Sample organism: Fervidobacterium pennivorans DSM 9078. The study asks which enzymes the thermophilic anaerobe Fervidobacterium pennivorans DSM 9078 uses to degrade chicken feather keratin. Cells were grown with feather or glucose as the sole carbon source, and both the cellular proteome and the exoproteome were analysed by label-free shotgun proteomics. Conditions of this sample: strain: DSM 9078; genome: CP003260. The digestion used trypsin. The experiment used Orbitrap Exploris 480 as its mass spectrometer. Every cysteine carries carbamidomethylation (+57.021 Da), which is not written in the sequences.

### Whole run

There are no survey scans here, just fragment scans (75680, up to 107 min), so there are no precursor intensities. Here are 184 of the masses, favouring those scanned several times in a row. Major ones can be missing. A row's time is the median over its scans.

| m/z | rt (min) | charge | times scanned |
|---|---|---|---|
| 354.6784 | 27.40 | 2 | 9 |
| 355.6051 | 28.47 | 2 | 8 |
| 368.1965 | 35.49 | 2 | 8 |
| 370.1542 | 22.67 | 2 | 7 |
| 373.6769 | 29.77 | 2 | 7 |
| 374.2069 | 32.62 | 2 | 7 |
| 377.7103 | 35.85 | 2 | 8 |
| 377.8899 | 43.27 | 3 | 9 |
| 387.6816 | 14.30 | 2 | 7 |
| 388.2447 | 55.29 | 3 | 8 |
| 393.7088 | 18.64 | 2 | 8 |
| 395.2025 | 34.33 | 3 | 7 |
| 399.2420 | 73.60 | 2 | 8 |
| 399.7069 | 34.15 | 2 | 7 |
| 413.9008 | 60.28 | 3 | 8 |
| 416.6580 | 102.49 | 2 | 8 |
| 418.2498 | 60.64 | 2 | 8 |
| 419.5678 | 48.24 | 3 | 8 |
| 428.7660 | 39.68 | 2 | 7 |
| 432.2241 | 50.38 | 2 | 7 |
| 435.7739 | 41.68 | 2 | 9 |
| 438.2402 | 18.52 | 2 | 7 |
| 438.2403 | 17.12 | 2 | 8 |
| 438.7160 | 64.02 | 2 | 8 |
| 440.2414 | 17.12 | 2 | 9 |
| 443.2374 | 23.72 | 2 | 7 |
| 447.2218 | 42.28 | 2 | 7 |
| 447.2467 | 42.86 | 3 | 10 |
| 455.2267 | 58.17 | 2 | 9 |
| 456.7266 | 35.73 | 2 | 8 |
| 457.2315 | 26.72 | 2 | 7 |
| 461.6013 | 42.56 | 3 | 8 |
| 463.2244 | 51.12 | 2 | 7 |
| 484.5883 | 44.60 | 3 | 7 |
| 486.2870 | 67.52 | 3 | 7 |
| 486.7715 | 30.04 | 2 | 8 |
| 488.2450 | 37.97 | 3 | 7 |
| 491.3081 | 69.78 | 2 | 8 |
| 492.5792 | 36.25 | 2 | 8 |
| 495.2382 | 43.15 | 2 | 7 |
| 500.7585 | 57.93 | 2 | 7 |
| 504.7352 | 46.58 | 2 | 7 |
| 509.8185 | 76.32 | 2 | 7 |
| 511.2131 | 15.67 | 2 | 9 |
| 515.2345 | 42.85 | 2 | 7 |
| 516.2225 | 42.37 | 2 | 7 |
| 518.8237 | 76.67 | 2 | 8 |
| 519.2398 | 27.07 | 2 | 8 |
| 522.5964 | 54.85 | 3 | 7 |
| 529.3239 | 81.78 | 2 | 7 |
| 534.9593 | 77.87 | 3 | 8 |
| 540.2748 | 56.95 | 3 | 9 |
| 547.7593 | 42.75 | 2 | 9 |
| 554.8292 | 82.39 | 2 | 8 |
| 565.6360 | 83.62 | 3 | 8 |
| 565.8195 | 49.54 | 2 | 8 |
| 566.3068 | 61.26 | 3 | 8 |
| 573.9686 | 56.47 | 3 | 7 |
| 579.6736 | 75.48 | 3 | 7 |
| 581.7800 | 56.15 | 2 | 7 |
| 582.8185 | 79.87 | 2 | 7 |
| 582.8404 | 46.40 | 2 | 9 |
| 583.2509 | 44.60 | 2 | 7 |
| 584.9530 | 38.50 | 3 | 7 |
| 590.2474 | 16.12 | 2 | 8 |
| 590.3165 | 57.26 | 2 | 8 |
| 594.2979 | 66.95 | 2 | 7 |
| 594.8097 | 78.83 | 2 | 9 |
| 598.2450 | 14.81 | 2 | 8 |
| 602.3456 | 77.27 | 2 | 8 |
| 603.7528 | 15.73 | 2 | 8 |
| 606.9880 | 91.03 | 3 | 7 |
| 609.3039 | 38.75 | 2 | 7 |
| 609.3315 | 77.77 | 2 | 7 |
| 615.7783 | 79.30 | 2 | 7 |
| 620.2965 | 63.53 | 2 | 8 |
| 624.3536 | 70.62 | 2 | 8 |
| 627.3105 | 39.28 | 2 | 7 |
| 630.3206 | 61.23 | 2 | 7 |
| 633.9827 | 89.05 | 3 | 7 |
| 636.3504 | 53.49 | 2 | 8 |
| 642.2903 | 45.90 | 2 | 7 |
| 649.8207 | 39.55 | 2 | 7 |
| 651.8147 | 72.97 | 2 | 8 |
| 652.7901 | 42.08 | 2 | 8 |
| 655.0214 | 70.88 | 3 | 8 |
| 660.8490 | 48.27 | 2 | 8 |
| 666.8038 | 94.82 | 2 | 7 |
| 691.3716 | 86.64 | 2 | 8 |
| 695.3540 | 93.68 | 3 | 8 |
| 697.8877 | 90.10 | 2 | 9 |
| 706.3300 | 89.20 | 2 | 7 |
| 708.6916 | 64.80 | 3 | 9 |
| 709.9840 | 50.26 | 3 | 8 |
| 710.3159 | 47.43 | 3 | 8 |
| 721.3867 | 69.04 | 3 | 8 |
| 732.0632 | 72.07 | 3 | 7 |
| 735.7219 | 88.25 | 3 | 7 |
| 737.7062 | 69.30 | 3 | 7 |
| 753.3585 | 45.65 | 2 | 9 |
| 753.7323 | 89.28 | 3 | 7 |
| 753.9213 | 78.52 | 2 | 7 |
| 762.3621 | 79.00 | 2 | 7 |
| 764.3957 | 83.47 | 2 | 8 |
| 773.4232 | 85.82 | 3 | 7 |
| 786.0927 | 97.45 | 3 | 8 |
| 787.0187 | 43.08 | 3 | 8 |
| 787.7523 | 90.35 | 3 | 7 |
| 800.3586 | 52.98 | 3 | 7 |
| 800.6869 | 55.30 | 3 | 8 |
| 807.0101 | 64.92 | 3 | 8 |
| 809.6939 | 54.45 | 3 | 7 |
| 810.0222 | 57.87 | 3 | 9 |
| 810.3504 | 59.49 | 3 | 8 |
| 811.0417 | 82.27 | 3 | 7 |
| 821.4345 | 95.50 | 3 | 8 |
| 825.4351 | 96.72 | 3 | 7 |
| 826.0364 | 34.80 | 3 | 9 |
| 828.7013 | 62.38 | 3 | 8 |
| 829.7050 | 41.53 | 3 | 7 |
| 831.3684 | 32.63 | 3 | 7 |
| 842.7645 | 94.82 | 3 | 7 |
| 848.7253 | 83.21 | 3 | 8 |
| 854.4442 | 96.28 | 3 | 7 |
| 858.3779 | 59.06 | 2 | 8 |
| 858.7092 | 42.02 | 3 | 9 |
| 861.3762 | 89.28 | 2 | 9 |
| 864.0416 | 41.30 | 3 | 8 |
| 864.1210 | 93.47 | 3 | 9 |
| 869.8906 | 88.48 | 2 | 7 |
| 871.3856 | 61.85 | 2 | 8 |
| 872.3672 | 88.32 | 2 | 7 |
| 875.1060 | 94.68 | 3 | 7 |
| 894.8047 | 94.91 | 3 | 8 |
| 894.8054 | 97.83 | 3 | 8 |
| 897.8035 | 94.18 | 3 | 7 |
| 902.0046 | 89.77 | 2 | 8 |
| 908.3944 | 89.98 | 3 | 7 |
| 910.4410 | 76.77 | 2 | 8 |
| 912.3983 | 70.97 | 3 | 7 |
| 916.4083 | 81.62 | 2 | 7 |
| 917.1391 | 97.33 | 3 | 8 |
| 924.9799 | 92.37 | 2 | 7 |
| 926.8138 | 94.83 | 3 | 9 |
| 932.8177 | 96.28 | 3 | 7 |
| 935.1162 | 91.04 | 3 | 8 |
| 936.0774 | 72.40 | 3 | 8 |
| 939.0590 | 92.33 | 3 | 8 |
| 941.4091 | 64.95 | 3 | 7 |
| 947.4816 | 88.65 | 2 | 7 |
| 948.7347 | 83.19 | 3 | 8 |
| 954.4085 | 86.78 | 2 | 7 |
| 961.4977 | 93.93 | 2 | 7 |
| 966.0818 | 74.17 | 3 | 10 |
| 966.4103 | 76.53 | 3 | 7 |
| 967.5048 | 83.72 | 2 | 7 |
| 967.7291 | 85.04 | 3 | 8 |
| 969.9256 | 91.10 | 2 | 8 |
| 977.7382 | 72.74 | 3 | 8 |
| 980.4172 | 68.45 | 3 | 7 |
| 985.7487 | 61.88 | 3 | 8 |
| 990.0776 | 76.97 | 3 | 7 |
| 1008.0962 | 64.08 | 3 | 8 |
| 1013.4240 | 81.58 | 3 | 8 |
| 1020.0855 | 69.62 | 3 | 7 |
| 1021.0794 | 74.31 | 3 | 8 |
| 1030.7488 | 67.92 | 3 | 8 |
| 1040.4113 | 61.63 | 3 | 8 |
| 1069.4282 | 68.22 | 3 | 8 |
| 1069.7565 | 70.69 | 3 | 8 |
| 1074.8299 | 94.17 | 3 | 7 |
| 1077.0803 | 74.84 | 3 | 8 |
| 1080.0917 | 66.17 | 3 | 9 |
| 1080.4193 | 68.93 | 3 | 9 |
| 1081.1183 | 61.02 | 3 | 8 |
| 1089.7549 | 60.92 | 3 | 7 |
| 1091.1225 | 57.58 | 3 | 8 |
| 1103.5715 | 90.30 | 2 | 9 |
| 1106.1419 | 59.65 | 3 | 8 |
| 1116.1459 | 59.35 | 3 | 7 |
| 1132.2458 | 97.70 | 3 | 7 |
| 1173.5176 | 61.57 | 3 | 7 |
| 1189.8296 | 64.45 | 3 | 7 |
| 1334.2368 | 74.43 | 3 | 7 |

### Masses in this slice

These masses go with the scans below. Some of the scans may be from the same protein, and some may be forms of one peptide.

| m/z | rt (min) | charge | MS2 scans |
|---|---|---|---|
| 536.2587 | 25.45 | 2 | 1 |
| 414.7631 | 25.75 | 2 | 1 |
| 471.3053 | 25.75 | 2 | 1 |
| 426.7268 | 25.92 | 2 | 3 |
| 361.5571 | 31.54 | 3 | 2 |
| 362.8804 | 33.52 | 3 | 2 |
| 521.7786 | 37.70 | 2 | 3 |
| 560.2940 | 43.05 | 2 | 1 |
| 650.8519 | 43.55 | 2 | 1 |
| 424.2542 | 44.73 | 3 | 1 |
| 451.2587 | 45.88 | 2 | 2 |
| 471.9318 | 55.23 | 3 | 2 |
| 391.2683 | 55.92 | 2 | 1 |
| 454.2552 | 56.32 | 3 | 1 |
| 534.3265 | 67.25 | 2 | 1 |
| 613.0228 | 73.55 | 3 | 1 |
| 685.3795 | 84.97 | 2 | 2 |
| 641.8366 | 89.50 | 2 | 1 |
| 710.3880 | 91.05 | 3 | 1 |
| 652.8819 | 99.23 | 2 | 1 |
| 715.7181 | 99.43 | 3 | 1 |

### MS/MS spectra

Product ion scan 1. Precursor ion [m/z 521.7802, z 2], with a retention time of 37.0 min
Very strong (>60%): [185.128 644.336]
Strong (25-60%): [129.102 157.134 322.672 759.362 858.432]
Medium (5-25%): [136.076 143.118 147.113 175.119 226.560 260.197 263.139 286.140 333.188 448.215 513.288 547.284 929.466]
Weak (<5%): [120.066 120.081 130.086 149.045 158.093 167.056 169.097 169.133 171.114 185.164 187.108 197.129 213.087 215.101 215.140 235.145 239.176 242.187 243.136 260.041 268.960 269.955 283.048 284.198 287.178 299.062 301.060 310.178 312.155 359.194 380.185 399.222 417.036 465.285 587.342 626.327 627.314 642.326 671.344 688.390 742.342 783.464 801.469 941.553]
Ions assigned: 175.12 -> y1; 333.19 -> y3; 448.22 -> y4; 547.28 -> y5; 644.34 -> y6; 322.67 -> y6^2; 759.36 -> y7; 380.19 -> y7^2; 858.43 -> y8; 929.47 -> y9; 185.13 -> b2; 284.20 -> b3; 399.22 -> b4; 158.09 -> y1-NH3; 626.33 -> y6-H2O; 627.31 -> y6-NH3; 742.34 -> y7-NH3; 157.13 -> a2; 143.12 -> int. AV-CO; 169.13 -> int. PV-CO; 171.11 -> int. AV; 187.11 -> int. VD-CO; 197.13 -> int. PV; 213.09 -> int. DP; 215.10 -> int. VD; 286.14 -> int. AVD; 312.16 -> int. VDP
Best hit: IAVDPVDGTR
Match probability: 0.99
From: Fructose-1,6-bisphosphatase (Ferpe_1596, H9UDR2)

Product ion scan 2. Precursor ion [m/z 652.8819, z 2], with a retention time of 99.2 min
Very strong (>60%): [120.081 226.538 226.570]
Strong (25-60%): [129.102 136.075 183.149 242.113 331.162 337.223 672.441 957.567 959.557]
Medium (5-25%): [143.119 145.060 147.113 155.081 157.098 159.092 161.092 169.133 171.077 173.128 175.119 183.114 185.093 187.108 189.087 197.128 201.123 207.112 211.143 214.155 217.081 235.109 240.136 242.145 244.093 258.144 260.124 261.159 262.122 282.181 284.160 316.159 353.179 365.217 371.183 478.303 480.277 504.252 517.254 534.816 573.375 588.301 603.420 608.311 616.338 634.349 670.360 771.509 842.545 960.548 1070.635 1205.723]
Ions assigned: 175.12 -> y1; 573.38 -> y5; 672.44 -> y6; 771.51 -> y7; 842.55 -> y8; 957.57 -> y9; 235.11 -> b2; 207.11 -> a2; 120.08 -> imm. F
Best hit: FSIDAVVTALIR
Match probability: 0.95
From: Riboflavin transporter (Ferpe_0094, H9U9R3)

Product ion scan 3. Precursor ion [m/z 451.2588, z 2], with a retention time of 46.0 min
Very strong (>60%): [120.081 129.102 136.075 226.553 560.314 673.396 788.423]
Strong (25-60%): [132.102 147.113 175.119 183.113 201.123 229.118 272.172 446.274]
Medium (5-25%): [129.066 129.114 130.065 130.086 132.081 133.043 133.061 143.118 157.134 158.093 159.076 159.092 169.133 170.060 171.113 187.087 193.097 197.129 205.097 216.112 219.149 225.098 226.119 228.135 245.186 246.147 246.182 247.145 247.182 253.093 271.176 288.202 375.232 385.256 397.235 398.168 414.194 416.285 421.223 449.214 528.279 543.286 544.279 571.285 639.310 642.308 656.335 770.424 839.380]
Ions assigned: 175.12 -> y1; 288.20 -> y2; 375.23 -> y3; 446.27 -> y4; 560.31 -> y5; 673.40 -> y6; 788.42 -> y7; 229.12 -> b2; 158.09 -> y1-NH3; 271.18 -> y2-NH3; 543.29 -> y5-NH3; 770.42 -> y7-H2O; 201.12 -> a2; 129.11 -> imm. R
Best hit: LDINASIR
Match probability: 0.99
From: Fructose-1,6-bisphosphatase (Ferpe_1596, H9UDR2)

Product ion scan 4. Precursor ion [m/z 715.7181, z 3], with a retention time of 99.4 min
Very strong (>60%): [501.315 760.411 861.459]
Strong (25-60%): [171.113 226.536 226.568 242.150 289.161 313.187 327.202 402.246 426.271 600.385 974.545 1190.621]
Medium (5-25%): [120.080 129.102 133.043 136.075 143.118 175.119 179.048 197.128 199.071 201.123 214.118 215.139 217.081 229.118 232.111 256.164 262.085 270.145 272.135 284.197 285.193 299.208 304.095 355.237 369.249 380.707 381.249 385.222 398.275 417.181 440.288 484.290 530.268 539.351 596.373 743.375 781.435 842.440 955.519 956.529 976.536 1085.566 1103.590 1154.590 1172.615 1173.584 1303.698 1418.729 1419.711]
Ions assigned: 175.12 -> y1; 289.16 -> y2; 402.25 -> y3; 501.32 -> y4; 600.39 -> y5; 760.41 -> y6; 380.71 -> y6^2; 861.46 -> y7; 974.55 -> y8; 1103.59 -> y9; 1190.62 -> y10; 1303.70 -> y11; 1418.73 -> y12; 171.11 -> b2; 242.15 -> b3; 313.19 -> b4; 426.27 -> b5; 539.35 -> b6; 596.37 -> b7; 842.44 -> b9; 955.52 -> b10; 272.14 -> y2-NH3; 385.22 -> y3-NH3; 484.29 -> y4-NH3; 956.53 -> y8-H2O; 1085.57 -> y9-H2O; 1172.62 -> y10-H2O; 1173.58 -> y10-NH3; 143.12 -> a2; 285.19 -> a4; 398.28 -> a5; 197.13 -> int. LT-H2O; 199.07 -> int. SE-H2O; 201.12 -> int. IS; 214.12 -> int. AAA; 215.14 -> int. LT; 217.08 -> int. SE; 229.12 -> int. DI; 256.16 -> int. AAI; 262.09 -> int. TC; 284.20 -> int. ILG; 304.10 -> int. GMD; 327.20 -> int. VLN; 369.25 -> int. AAIL; 417.18 -> int. LGMD; 133.04 -> imm. C(cam)
Best hit: VAAAILGMDISELTCVVLNR
Match probability: 0.99
From: Fructose-1,6-bisphosphatase (Ferpe_1596, H9UDR2)

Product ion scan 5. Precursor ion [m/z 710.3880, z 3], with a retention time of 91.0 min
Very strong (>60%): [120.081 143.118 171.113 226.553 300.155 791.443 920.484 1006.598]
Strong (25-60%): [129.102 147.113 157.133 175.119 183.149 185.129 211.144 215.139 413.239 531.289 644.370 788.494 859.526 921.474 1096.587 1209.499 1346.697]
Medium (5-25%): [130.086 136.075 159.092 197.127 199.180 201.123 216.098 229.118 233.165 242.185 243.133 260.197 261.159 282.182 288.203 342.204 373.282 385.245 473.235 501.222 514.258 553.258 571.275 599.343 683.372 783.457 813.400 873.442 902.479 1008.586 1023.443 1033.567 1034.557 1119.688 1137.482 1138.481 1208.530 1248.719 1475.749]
Ions assigned: 175.12 -> y1; 288.20 -> y2; 531.29 -> y4; 644.37 -> y5; 791.44 -> y6; 920.48 -> y7; 1033.57 -> y8; 1346.70 -> y11; 1475.75 -> y12; 185.13 -> b2; 300.16 -> b3; 413.24 -> b4; 783.46 -> b7; 1096.59 -> b10; 921.47 -> b16^2; 514.26 -> y4-NH3; 902.48 -> y7-H2O; 157.13 -> a2; 385.25 -> a4; 342.20 -> int. DLI; 120.08 -> imm. F
Best hit: IADLIKEPSEIEFLNELR
Match probability: 0.99
From: Helicase, type I site-specific restriction-modification system restriction subunit (Ferpe_0569, H9UB10)
Apparently also in the isolation window: GIELFATNSILIK (2+), giving 147.11 -> y1; 171.11 -> b2; 260.20 -> y2; 373.28 -> y3; 859.53 -> y8; 1006.60 -> y9; 1248.72 -> y11

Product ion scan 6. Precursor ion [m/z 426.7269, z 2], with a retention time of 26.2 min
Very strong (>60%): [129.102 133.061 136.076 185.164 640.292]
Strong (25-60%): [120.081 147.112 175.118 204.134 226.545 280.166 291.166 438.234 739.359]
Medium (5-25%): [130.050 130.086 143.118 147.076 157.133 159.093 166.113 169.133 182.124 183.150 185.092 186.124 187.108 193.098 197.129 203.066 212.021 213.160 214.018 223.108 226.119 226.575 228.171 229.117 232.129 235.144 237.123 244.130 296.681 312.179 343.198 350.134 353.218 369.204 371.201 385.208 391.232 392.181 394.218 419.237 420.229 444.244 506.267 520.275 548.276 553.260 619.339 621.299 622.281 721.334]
Ions assigned: 147.11 -> y1; 204.13 -> y2; 291.17 -> y3; 438.23 -> y4; 553.26 -> y5; 640.29 -> y6; 739.36 -> y7; 213.16 -> b2; 129.10 -> y1-H2O; 130.09 -> y1-NH3; 186.12 -> y2-H2O; 187.11 -> y2-NH3; 622.28 -> y6-H2O; 185.16 -> a2; 350.13 -> int. SDF; 120.08 -> imm. F
Best hit: IVSDFSGK
Match probability: 0.99
From: Helicase, type I site-specific restriction-modification system restriction subunit (Ferpe_0569, H9UB10)

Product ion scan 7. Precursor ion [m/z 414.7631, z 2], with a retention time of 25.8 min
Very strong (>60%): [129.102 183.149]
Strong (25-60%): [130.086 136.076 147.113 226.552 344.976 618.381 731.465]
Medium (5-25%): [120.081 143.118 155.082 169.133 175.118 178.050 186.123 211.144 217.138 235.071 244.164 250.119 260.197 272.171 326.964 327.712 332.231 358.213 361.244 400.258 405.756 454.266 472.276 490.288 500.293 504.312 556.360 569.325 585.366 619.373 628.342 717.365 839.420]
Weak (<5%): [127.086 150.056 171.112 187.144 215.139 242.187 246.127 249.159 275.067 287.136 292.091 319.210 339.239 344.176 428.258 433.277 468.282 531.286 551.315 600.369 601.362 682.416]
Ions assigned: 147.11 -> y1; 260.20 -> y2; 361.24 -> y3; 490.29 -> y4; 618.38 -> y5; 731.47 -> y6; 211.14 -> b2; 339.24 -> b3; 468.28 -> b4; 569.33 -> b5; 682.42 -> b6; 129.10 -> y1-H2O; 130.09 -> y1-NH3; 242.19 -> y2-H2O; 472.28 -> y4-H2O; 600.37 -> y5-H2O; 551.32 -> b5-H2O; 183.15 -> a2; 405.76 -> precursor-H2O^2; 187.14 -> int. TL-CO; 215.14 -> int. TL
Best hit: PLKETLK
Match probability: 0.99
From: Riboflavin transporter (Ferpe_0094, H9U9R3)

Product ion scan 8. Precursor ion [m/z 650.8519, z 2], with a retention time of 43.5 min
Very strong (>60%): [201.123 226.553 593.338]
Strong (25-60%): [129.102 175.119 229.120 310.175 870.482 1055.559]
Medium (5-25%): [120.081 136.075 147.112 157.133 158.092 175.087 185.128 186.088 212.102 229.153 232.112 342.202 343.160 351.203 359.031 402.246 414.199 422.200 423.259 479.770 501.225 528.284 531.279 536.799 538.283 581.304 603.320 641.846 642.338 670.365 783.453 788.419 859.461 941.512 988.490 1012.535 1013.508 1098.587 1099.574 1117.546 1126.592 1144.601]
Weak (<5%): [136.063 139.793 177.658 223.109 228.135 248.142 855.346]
Ions assigned: 175.12 -> y1; 402.25 -> y3; 531.28 -> y4; 479.77 -> y8^2; 536.80 -> y9^2; 593.34 -> y10^2; 229.12 -> b2; 343.16 -> b3; 414.20 -> b4; 501.23 -> b5; 1013.51 -> b9; 1126.59 -> b10; 158.09 -> y1-NH3; 670.37 -> y5-NH3; 783.45 -> y6-NH3; 870.48 -> y7-NH3; 941.51 -> y8-NH3; 1055.56 -> y9-NH3; 528.28 -> y9-NH3^2; 201.12 -> a2; 1098.59 -> a10; 641.85 -> precursor-H2O^2; 642.34 -> precursor-NH3^2; 186.09 -> int. NA; 228.14 -> int. IN
Best hit: DINASIRENLR
Match probability: 0.99
From: Fructose-1,6-bisphosphatase (Ferpe_1596, H9UDR2)

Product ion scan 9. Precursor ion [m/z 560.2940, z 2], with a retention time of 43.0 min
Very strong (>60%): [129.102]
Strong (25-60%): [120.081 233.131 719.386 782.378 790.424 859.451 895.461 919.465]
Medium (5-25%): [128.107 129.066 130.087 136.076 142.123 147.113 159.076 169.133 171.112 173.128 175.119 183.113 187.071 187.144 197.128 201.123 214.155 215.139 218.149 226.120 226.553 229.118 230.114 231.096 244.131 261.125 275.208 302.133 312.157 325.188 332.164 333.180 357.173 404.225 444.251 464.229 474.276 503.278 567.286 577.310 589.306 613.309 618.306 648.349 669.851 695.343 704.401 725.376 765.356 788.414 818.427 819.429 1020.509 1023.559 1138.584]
Ions assigned: 175.12 -> y1; 464.23 -> y4; 577.31 -> y5; 648.35 -> y6; 719.39 -> y7; 790.42 -> y8; 919.47 -> y9; 1020.51 -> y10; 201.12 -> b2; 183.11 -> b2-H2O; 312.16 -> b3-H2O; 173.13 -> a2; 302.13 -> int. TEA
Best hit: VTEAAALMASR
Match probability: 0.99
From: Fructose-1,6-bisphosphatase (Ferpe_1596, H9UDR2)
Apparently also in the isolation window: ITQLSDKISQYGATR (3+), giving 215.14 -> b2; 404.23 -> y4; 567.29 -> y5; 695.34 -> y6; 782.38 -> y7; 895.46 -> y8; 1023.56 -> y9; 1138.58 -> y10

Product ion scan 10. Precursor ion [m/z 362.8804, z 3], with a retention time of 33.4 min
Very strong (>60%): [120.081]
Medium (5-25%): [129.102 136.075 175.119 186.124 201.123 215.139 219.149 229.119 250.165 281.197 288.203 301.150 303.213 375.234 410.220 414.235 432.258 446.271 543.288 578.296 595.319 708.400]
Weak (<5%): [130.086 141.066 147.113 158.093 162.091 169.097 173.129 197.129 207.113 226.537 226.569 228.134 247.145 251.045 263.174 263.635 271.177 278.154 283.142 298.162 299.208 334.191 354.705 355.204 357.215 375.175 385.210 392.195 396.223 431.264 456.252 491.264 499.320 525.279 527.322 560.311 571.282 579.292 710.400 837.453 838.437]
Relative to scan 3, this peptide measures about 185.12 Da heavier. Shared peaks include scan 3's y1, y2, y3, y4 and y5. Shifted by that mass: that scan's b2 to 414.24 (b4 here).
Ions assigned: 175.12 -> y1; 288.20 -> y2; 375.23 -> y3; 446.27 -> y4; 560.31 -> y5; 186.12 -> b2; 299.21 -> b3; 414.24 -> b4; 527.32 -> b5; 158.09 -> y1-NH3; 271.18 -> y2-NH3; 543.29 -> y5-NH3; 169.10 -> b2-NH3; 281.20 -> b3-H2O; 396.22 -> b4-H2O; 499.32 -> a5; 357.22 -> int. KLD
Best hit: GKLDINASIR
Match probability: 0.99
From: Fructose-1,6-bisphosphatase (Ferpe_1596, H9UDR2)

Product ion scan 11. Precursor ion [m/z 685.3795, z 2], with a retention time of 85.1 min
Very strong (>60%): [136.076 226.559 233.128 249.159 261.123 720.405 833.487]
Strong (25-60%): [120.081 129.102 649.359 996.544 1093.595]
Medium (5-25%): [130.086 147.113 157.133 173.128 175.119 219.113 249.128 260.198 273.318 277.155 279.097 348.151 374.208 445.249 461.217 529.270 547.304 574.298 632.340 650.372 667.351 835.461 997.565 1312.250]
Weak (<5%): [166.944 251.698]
Ions assigned: 147.11 -> y1; 260.20 -> y2; 649.36 -> y6; 720.41 -> y7; 833.49 -> y8; 996.54 -> y9; 1093.60 -> y10; 547.30 -> y10^2; 277.16 -> b2; 374.21 -> b3; 129.10 -> y1-H2O; 130.09 -> y1-NH3; 632.34 -> b5-H2O; 249.16 -> a2; 233.13 -> int. PY-CO; 261.12 -> int. PY; 120.08 -> imm. F; 136.08 -> imm. Y
Best hit: YLPYIAGFNAIK
Match probability: 0.99
From: Riboflavin transporter (Ferpe_0094, H9U9R3)

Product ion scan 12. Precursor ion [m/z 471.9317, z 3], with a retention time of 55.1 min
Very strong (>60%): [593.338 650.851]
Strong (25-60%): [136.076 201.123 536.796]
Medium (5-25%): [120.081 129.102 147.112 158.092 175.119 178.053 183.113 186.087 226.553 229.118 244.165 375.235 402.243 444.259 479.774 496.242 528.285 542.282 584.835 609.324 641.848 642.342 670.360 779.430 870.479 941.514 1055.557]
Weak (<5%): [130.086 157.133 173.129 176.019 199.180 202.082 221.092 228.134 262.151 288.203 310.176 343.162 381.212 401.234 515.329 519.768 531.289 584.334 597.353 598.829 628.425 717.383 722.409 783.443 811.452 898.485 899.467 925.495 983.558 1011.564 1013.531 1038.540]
Compared with scan 8, this peptide measures about 113.08 Da heavier. Recurring here: that scan's y1, y3, y4, y8^2, y9^2 and y10^2.
Ions assigned: 175.12 -> y1; 288.20 -> y2; 402.24 -> y3; 531.29 -> y4; 444.26 -> y7^2; 479.77 -> y8^2; 536.80 -> y9^2; 593.34 -> y10^2; 650.85 -> y11^2; 229.12 -> b2; 158.09 -> y1-NH3; 670.36 -> y5-NH3; 783.44 -> y6-NH3; 870.48 -> y7-NH3; 941.51 -> y8-NH3; 1055.56 -> y9-NH3; 528.29 -> y9-NH3^2; 584.33 -> y10-H2O^2; 641.85 -> y11-H2O^2; 642.34 -> y11-NH3^2; 201.12 -> a2; 186.09 -> int. NA; 228.13 -> int. IN; 343.16 -> int. DIN
Best hit: LDINASIRENLR
Match probability: 0.99
From: Fructose-1,6-bisphosphatase (Ferpe_1596, H9UDR2)

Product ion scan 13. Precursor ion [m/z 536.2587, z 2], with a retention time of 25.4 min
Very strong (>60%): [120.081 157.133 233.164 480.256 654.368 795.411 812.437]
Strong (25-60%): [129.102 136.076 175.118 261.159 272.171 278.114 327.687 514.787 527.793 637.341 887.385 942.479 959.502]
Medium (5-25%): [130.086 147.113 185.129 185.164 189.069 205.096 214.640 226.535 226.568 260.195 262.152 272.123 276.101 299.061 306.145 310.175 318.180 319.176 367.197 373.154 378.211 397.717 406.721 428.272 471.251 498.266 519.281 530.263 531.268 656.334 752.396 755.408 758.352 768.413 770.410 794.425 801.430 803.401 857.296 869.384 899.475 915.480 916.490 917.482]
Ions assigned: 147.11 -> y1; 310.18 -> y2; 367.20 -> y3; 530.26 -> y4; 758.35 -> y6; 887.39 -> y7; 185.13 -> b2; 129.10 -> y1-H2O; 130.09 -> y1-NH3; 869.38 -> y7-H2O; 157.13 -> a2; 136.08 -> imm. Y
Best hit: AIENNYGYK
Match probability: 0.99
From: Helicase, type I site-specific restriction-modification system restriction subunit (Ferpe_0569, H9UB10)

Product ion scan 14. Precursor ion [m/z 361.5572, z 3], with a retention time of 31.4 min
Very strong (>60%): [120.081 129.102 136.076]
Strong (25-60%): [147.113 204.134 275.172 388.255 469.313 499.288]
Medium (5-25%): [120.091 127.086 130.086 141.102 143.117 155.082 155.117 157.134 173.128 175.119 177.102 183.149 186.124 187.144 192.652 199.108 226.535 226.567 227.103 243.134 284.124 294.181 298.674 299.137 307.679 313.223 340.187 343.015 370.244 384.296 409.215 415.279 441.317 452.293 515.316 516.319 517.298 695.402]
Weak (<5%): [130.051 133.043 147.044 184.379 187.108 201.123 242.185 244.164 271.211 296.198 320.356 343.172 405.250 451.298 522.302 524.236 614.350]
Ions assigned: 147.11 -> y1; 204.13 -> y2; 275.17 -> y3; 388.26 -> y4; 517.30 -> y5; 614.35 -> y6; 307.68 -> y6^2; 242.19 -> b2; 313.22 -> b3; 469.31 -> b5; 695.40 -> b7; 129.10 -> y1-H2O; 130.09 -> y1-NH3; 186.12 -> y2-H2O; 187.11 -> y2-NH3; 370.24 -> y4-H2O; 499.29 -> y5-H2O; 298.67 -> y6-H2O^2; 296.20 -> b3-NH3; 451.30 -> b5-H2O; 441.32 -> a5; 284.12 -> int. GPE; 340.19 -> int. PEL
Best hit: KLAVGPELAGK
Match probability: 0.99
From: Fructose-1,6-bisphosphatase (Ferpe_1596, H9UDR2)

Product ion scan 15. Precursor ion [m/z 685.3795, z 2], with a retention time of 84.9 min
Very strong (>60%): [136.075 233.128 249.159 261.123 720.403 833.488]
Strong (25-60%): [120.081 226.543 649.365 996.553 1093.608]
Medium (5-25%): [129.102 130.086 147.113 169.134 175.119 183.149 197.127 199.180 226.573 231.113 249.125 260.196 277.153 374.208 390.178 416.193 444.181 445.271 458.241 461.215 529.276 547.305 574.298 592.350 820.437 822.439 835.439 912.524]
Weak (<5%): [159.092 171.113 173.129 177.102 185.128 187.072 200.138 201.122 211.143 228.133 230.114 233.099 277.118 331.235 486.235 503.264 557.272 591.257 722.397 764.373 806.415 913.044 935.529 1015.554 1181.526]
The same precursor as scan 11 and at about the same time. The peaks in common include that scan's y1, y2, y6, y7, y8, y9, y10 and y10^2.
Ions assigned: 147.11 -> y1; 260.20 -> y2; 331.24 -> y3; 445.27 -> y4; 592.35 -> y5; 649.37 -> y6; 720.40 -> y7; 833.49 -> y8; 996.55 -> y9; 1093.61 -> y10; 547.31 -> y10^2; 277.15 -> b2; 374.21 -> b3; 129.10 -> y1-H2O; 130.09 -> y1-NH3; 249.16 -> a2; 183.15 -> int. LP-CO; 185.13 -> int. IA; 211.14 -> int. LP; 233.13 -> int. PY-CO; 261.12 -> int. PY; 390.18 -> int. AGFN; 120.08 -> imm. F; 136.08 -> imm. Y
Best hit: YLPYIAGFNAIK
Match probability: 0.99
From: Riboflavin transporter (Ferpe_0094, H9U9R3)

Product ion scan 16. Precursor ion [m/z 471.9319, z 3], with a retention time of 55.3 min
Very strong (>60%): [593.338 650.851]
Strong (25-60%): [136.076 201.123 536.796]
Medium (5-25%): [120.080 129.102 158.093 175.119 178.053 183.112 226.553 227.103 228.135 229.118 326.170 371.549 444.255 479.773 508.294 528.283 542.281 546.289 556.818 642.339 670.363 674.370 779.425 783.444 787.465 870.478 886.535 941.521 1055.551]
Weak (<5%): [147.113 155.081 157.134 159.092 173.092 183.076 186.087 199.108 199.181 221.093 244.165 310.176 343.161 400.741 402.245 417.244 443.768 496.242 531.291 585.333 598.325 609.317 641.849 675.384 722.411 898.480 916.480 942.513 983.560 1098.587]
Same precursor as scan 12 and at about the same time. Recurring here: scan 12's y1, y3, y4, y7^2, y8^2, y9^2, y10^2 and y11^2.
Ions assigned: 175.12 -> y1; 402.25 -> y3; 531.29 -> y4; 400.74 -> y6^2; 444.26 -> y7^2; 479.77 -> y8^2; 536.80 -> y9^2; 593.34 -> y10^2; 650.85 -> y11^2; 229.12 -> b2; 158.09 -> y1-NH3; 670.36 -> y5-NH3; 783.44 -> y6-NH3; 870.48 -> y7-NH3; 941.52 -> y8-NH3; 1055.55 -> y9-NH3; 528.28 -> y9-NH3^2; 641.85 -> y11-H2O^2; 642.34 -> y11-NH3^2; 201.12 -> a2; 186.09 -> int. NA; 228.14 -> int. IN; 343.16 -> int. DIN
Best hit: LDINASIRENLR
Match probability: 0.99
From: Fructose-1,6-bisphosphatase (Ferpe_1596, H9UDR2)
Apparently also in the isolation window: EATPEVIKELER (3+), giving 417.24 -> y3; 546.29 -> y4; 787.47 -> y6; 886.54 -> y7

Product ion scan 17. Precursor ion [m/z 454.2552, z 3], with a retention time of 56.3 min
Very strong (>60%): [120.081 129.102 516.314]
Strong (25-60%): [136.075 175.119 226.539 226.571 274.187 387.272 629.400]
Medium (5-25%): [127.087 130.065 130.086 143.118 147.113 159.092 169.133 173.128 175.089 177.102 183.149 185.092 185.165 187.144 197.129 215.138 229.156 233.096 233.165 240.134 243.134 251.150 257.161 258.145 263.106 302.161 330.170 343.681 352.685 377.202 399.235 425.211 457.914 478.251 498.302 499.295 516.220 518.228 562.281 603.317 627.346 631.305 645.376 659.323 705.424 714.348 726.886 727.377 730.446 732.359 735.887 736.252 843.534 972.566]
Ions assigned: 175.12 -> y1; 274.19 -> y2; 387.27 -> y3; 516.31 -> y4; 629.40 -> y5; 730.45 -> y6; 843.53 -> y7; 972.57 -> y8; 518.23 -> b4; 732.36 -> b6; 257.16 -> y2-NH3; 498.30 -> y4-H2O; 714.35 -> b6-H2O; 233.10 -> a2
Best hit: MEKEITLELVR
Match probability: 0.99
From: Fructose-1,6-bisphosphatase (Ferpe_1596, H9UDR2)

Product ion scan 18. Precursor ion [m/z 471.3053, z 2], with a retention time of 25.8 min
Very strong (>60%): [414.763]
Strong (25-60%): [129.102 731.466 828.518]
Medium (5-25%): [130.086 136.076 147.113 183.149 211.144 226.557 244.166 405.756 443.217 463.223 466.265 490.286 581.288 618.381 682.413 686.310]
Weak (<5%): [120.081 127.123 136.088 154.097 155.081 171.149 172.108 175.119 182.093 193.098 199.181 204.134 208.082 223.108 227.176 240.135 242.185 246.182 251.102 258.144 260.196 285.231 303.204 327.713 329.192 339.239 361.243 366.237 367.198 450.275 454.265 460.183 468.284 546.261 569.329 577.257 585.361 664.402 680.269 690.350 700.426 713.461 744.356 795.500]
Relative to scan 7, the neutral mass is about 113.08 Da heavier. Recurring here: scan 7's y1, y2, y3, y4, y5 and y6. Shifted by that mass: scan 7's b5 to 682.41 (b6 here), b6 to 795.50 (b7 here).
Ions assigned: 147.11 -> y1; 260.20 -> y2; 361.24 -> y3; 490.29 -> y4; 618.38 -> y5; 731.47 -> y6; 366.24 -> y6^2; 828.52 -> y7; 414.76 -> y7^2; 211.14 -> b2; 682.41 -> b6; 795.50 -> b7; 129.10 -> y1-H2O; 130.09 -> y1-NH3; 242.19 -> y2-H2O; 713.46 -> y6-H2O; 405.76 -> y7-H2O^2; 664.40 -> b6-H2O; 183.15 -> a2; 240.14 -> int. KE-H2O; 258.14 -> int. KE; 339.24 -> int. PLK; 468.28 -> int. PLKE; 569.33 -> int. PLKET
Best hit: IPLKETLK
Match probability: 0.99
From: Riboflavin transporter (Ferpe_0094, H9U9R3)

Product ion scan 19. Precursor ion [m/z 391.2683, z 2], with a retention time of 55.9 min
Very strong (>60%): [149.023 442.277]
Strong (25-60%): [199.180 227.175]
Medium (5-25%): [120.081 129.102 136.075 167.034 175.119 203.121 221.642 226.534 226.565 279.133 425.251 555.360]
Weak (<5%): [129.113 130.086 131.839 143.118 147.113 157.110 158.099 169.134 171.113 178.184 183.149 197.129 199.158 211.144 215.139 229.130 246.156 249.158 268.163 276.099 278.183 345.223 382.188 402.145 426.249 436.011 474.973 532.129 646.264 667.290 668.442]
Ions assigned: 175.12 -> y1; 246.16 -> y2; 345.22 -> y3; 442.28 -> y4; 221.64 -> y4^2; 555.36 -> y5; 278.18 -> y5^2; 668.44 -> y6; 227.18 -> b2; 157.11 -> y1-H2O; 229.13 -> y2-NH3; 425.25 -> y4-NH3; 199.18 -> a2; 143.12 -> int. VA-CO; 169.13 -> int. PV-CO; 171.11 -> int. VA; 183.15 -> int. IP-CO; 197.13 -> int. PV; 211.14 -> int. IP; 268.16 -> int. PVA; 129.11 -> imm. R
Best hit: LLIPVAR
Match probability: 0.99
From: Helicase, type I site-specific restriction-modification system restriction subunit (Ferpe_0569, H9UB10)

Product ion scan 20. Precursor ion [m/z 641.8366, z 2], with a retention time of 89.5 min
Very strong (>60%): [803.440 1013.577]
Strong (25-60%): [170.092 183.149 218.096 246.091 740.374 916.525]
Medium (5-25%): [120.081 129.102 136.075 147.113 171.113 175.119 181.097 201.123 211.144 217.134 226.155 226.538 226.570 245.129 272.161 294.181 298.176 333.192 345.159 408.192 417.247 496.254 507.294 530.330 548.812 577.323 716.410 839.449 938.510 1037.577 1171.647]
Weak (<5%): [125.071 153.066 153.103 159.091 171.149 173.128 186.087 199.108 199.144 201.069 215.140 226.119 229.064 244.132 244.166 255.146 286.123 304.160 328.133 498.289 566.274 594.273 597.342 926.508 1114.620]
Ions assigned: 147.11 -> y1; 333.19 -> y2; 496.25 -> y3; 740.37 -> y5; 839.45 -> y6; 938.51 -> y7; 1037.58 -> y8; 246.09 -> b2; 345.16 -> b3; 129.10 -> y1-H2O; 229.06 -> b2-NH3; 328.13 -> b3-NH3; 218.10 -> a2; 408.19 -> int. PFY; 594.27 -> int. PFYW; 120.08 -> imm. F; 136.08 -> imm. Y; 159.09 -> imm. W
Best hit: NMVVVPFYWK
Match probability: 0.99
From: Riboflavin transporter (Ferpe_0094, H9U9R3)

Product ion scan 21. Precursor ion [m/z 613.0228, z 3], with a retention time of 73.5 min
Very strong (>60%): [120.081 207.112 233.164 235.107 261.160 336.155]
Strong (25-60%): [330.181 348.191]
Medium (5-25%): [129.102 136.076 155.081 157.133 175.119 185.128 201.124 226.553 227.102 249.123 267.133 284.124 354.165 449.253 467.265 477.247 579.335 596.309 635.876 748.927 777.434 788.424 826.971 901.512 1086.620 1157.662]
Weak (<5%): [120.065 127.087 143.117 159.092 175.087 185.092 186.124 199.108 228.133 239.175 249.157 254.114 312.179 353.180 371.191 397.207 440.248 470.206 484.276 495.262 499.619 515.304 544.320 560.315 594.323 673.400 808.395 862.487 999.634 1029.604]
Relative to scan 3, this peptide measures about 935.54 Da heavier. The peaks in common include scan 3's y1, y5, y6 and y7.
Ions assigned: 175.12 -> y1; 560.32 -> y5; 673.40 -> y6; 788.42 -> y7; 901.51 -> y8; 1029.60 -> y9; 515.30 -> y9^2; 1086.62 -> y10; 1157.66 -> y11; 579.34 -> y11^2; 635.88 -> y12^2; 748.93 -> y14^2; 777.43 -> y15^2; 826.97 -> y16^2; 862.49 -> y17^2; 185.13 -> b2; 157.13 -> a2
Best hit: LAVGPELAGKLDINASIR
Match probability: 0.99
From: Fructose-1,6-bisphosphatase (Ferpe_1596, H9UDR2)

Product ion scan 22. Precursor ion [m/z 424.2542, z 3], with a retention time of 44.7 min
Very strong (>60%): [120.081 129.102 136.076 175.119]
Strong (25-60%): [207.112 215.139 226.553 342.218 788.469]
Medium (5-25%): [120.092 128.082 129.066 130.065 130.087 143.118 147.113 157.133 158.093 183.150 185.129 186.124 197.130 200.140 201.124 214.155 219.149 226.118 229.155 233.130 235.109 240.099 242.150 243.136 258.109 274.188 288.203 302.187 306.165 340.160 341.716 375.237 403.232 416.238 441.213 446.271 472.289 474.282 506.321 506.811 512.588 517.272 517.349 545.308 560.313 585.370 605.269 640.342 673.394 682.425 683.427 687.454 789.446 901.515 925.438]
Compared with scan 10, the neutral mass is about 184.12 Da heavier. Recurring here: scan 10's y1, y2, y3, y4 and y5.
Ions assigned: 175.12 -> y1; 288.20 -> y2; 375.24 -> y3; 446.27 -> y4; 560.31 -> y5; 673.39 -> y6; 901.52 -> y8; 185.13 -> b2; 242.15 -> b3; 158.09 -> y1-NH3; 157.13 -> a2; 214.16 -> a3
Best hit: LAGKLDINASIR
Match probability: 0.99
From: Fructose-1,6-bisphosphatase (Ferpe_1596, H9UDR2)

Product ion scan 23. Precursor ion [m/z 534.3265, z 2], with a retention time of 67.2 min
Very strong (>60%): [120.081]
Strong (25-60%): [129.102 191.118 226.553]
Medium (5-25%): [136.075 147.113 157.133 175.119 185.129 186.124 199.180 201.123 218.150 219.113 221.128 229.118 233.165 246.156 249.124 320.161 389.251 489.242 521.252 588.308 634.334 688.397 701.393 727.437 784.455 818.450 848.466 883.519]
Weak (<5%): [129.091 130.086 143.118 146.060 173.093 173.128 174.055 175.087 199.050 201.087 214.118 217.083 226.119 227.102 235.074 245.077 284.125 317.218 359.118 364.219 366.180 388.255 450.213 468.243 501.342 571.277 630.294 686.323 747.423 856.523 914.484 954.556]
Against scan 21, this peptide measures about 769.41 Da lighter. Shared peaks include scan 21's b2. Shifted by that mass, divided by the ion's charge: scan 21's y10 to 317.22 (y3 here), y11 to 388.26 (y4 here), y14^2 to 364.22 (y7^2 here).
Ions assigned: 317.22 -> y3; 388.26 -> y4; 501.34 -> y5; 727.44 -> y7; 364.22 -> y7^2; 784.46 -> y8; 883.52 -> y9; 954.56 -> y10; 185.13 -> b2; 157.13 -> a2
Best hit: LAVGPELAGKL
Match probability: 0.90
From: Fructose-1,6-bisphosphatase (Ferpe_1596, H9UDR2)

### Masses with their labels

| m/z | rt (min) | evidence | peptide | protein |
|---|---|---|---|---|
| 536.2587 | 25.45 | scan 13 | AIENNYGYK | Helicase, type I site-specific restriction-modification system restriction subunit (H9UB10) |
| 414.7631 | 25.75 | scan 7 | PLKETLK | Riboflavin transporter (H9U9R3) |
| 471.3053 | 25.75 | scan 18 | IPLKETLK | Riboflavin transporter (H9U9R3) |
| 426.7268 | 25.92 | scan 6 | IVSDFSGK | Helicase, type I site-specific restriction-modification system restriction subunit (H9UB10) |
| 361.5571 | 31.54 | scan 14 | KLAVGPELAGK | Fructose-1,6-bisphosphatase (H9UDR2) |
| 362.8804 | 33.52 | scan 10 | GKLDINASIR | Fructose-1,6-bisphosphatase (H9UDR2) |
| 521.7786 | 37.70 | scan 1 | IAVDPVDGTR | Fructose-1,6-bisphosphatase (H9UDR2) |
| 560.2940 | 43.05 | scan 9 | VTEAAALMASR | Fructose-1,6-bisphosphatase (H9UDR2) |
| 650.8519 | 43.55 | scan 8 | DINASIRENLR | Fructose-1,6-bisphosphatase (H9UDR2) |
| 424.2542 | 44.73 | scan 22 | LAGKLDINASIR | Fructose-1,6-bisphosphatase (H9UDR2) |
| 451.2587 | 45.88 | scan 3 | LDINASIR | Fructose-1,6-bisphosphatase (H9UDR2) |
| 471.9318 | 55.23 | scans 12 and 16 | LDINASIRENLR | Fructose-1,6-bisphosphatase (H9UDR2) |
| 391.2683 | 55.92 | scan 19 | LLIPVAR | Helicase, type I site-specific restriction-modification system restriction subunit (H9UB10) |
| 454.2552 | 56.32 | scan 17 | MEKEITLELVR | Fructose-1,6-bisphosphatase (H9UDR2) |
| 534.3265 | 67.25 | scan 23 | LAVGPELAGKL | Fructose-1,6-bisphosphatase (H9UDR2) |
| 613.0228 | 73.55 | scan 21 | LAVGPELAGKLDINASIR | Fructose-1,6-bisphosphatase (H9UDR2) |
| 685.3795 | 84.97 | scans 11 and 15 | YLPYIAGFNAIK | Riboflavin transporter (H9U9R3) |
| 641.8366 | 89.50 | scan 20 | NMVVVPFYWK | Riboflavin transporter (H9U9R3) |
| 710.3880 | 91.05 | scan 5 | IADLIKEPSEIEFLNELR | Helicase, type I site-specific restriction-modification system restriction subunit (H9UB10) |
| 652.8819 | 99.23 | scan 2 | FSIDAVVTALIR | Riboflavin transporter (H9U9R3) |
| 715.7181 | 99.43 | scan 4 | VAAAILGMDISELTCVVLNR | Fructose-1,6-bisphosphatase (H9UDR2) |

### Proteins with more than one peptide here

- Scans 1, 3, 4, 8, 9, 10, 12, 14, 16, 17, 21, 22 and 23: 12 peptides of Fructose-1,6-bisphosphatase (Ferpe_1596, H9UDR2). These scans cover residues 1-22, 84-93 and 124-166 of its 334 residues.
- Scans 2, 7, 11, 15, 18 and 20: 5 peptides of Riboflavin transporter (Ferpe_0094, H9U9R3). These scans cover residues 125-166 of its 174 residues.
- Scans 5, 6, 13 and 19: 4 peptides of Helicase, type I site-specific restriction-modification system restriction subunit (Ferpe_0569, H9UB10). These scans cover residues 627-634, 650-656, 748-756 and 840-857 of its 990 residues.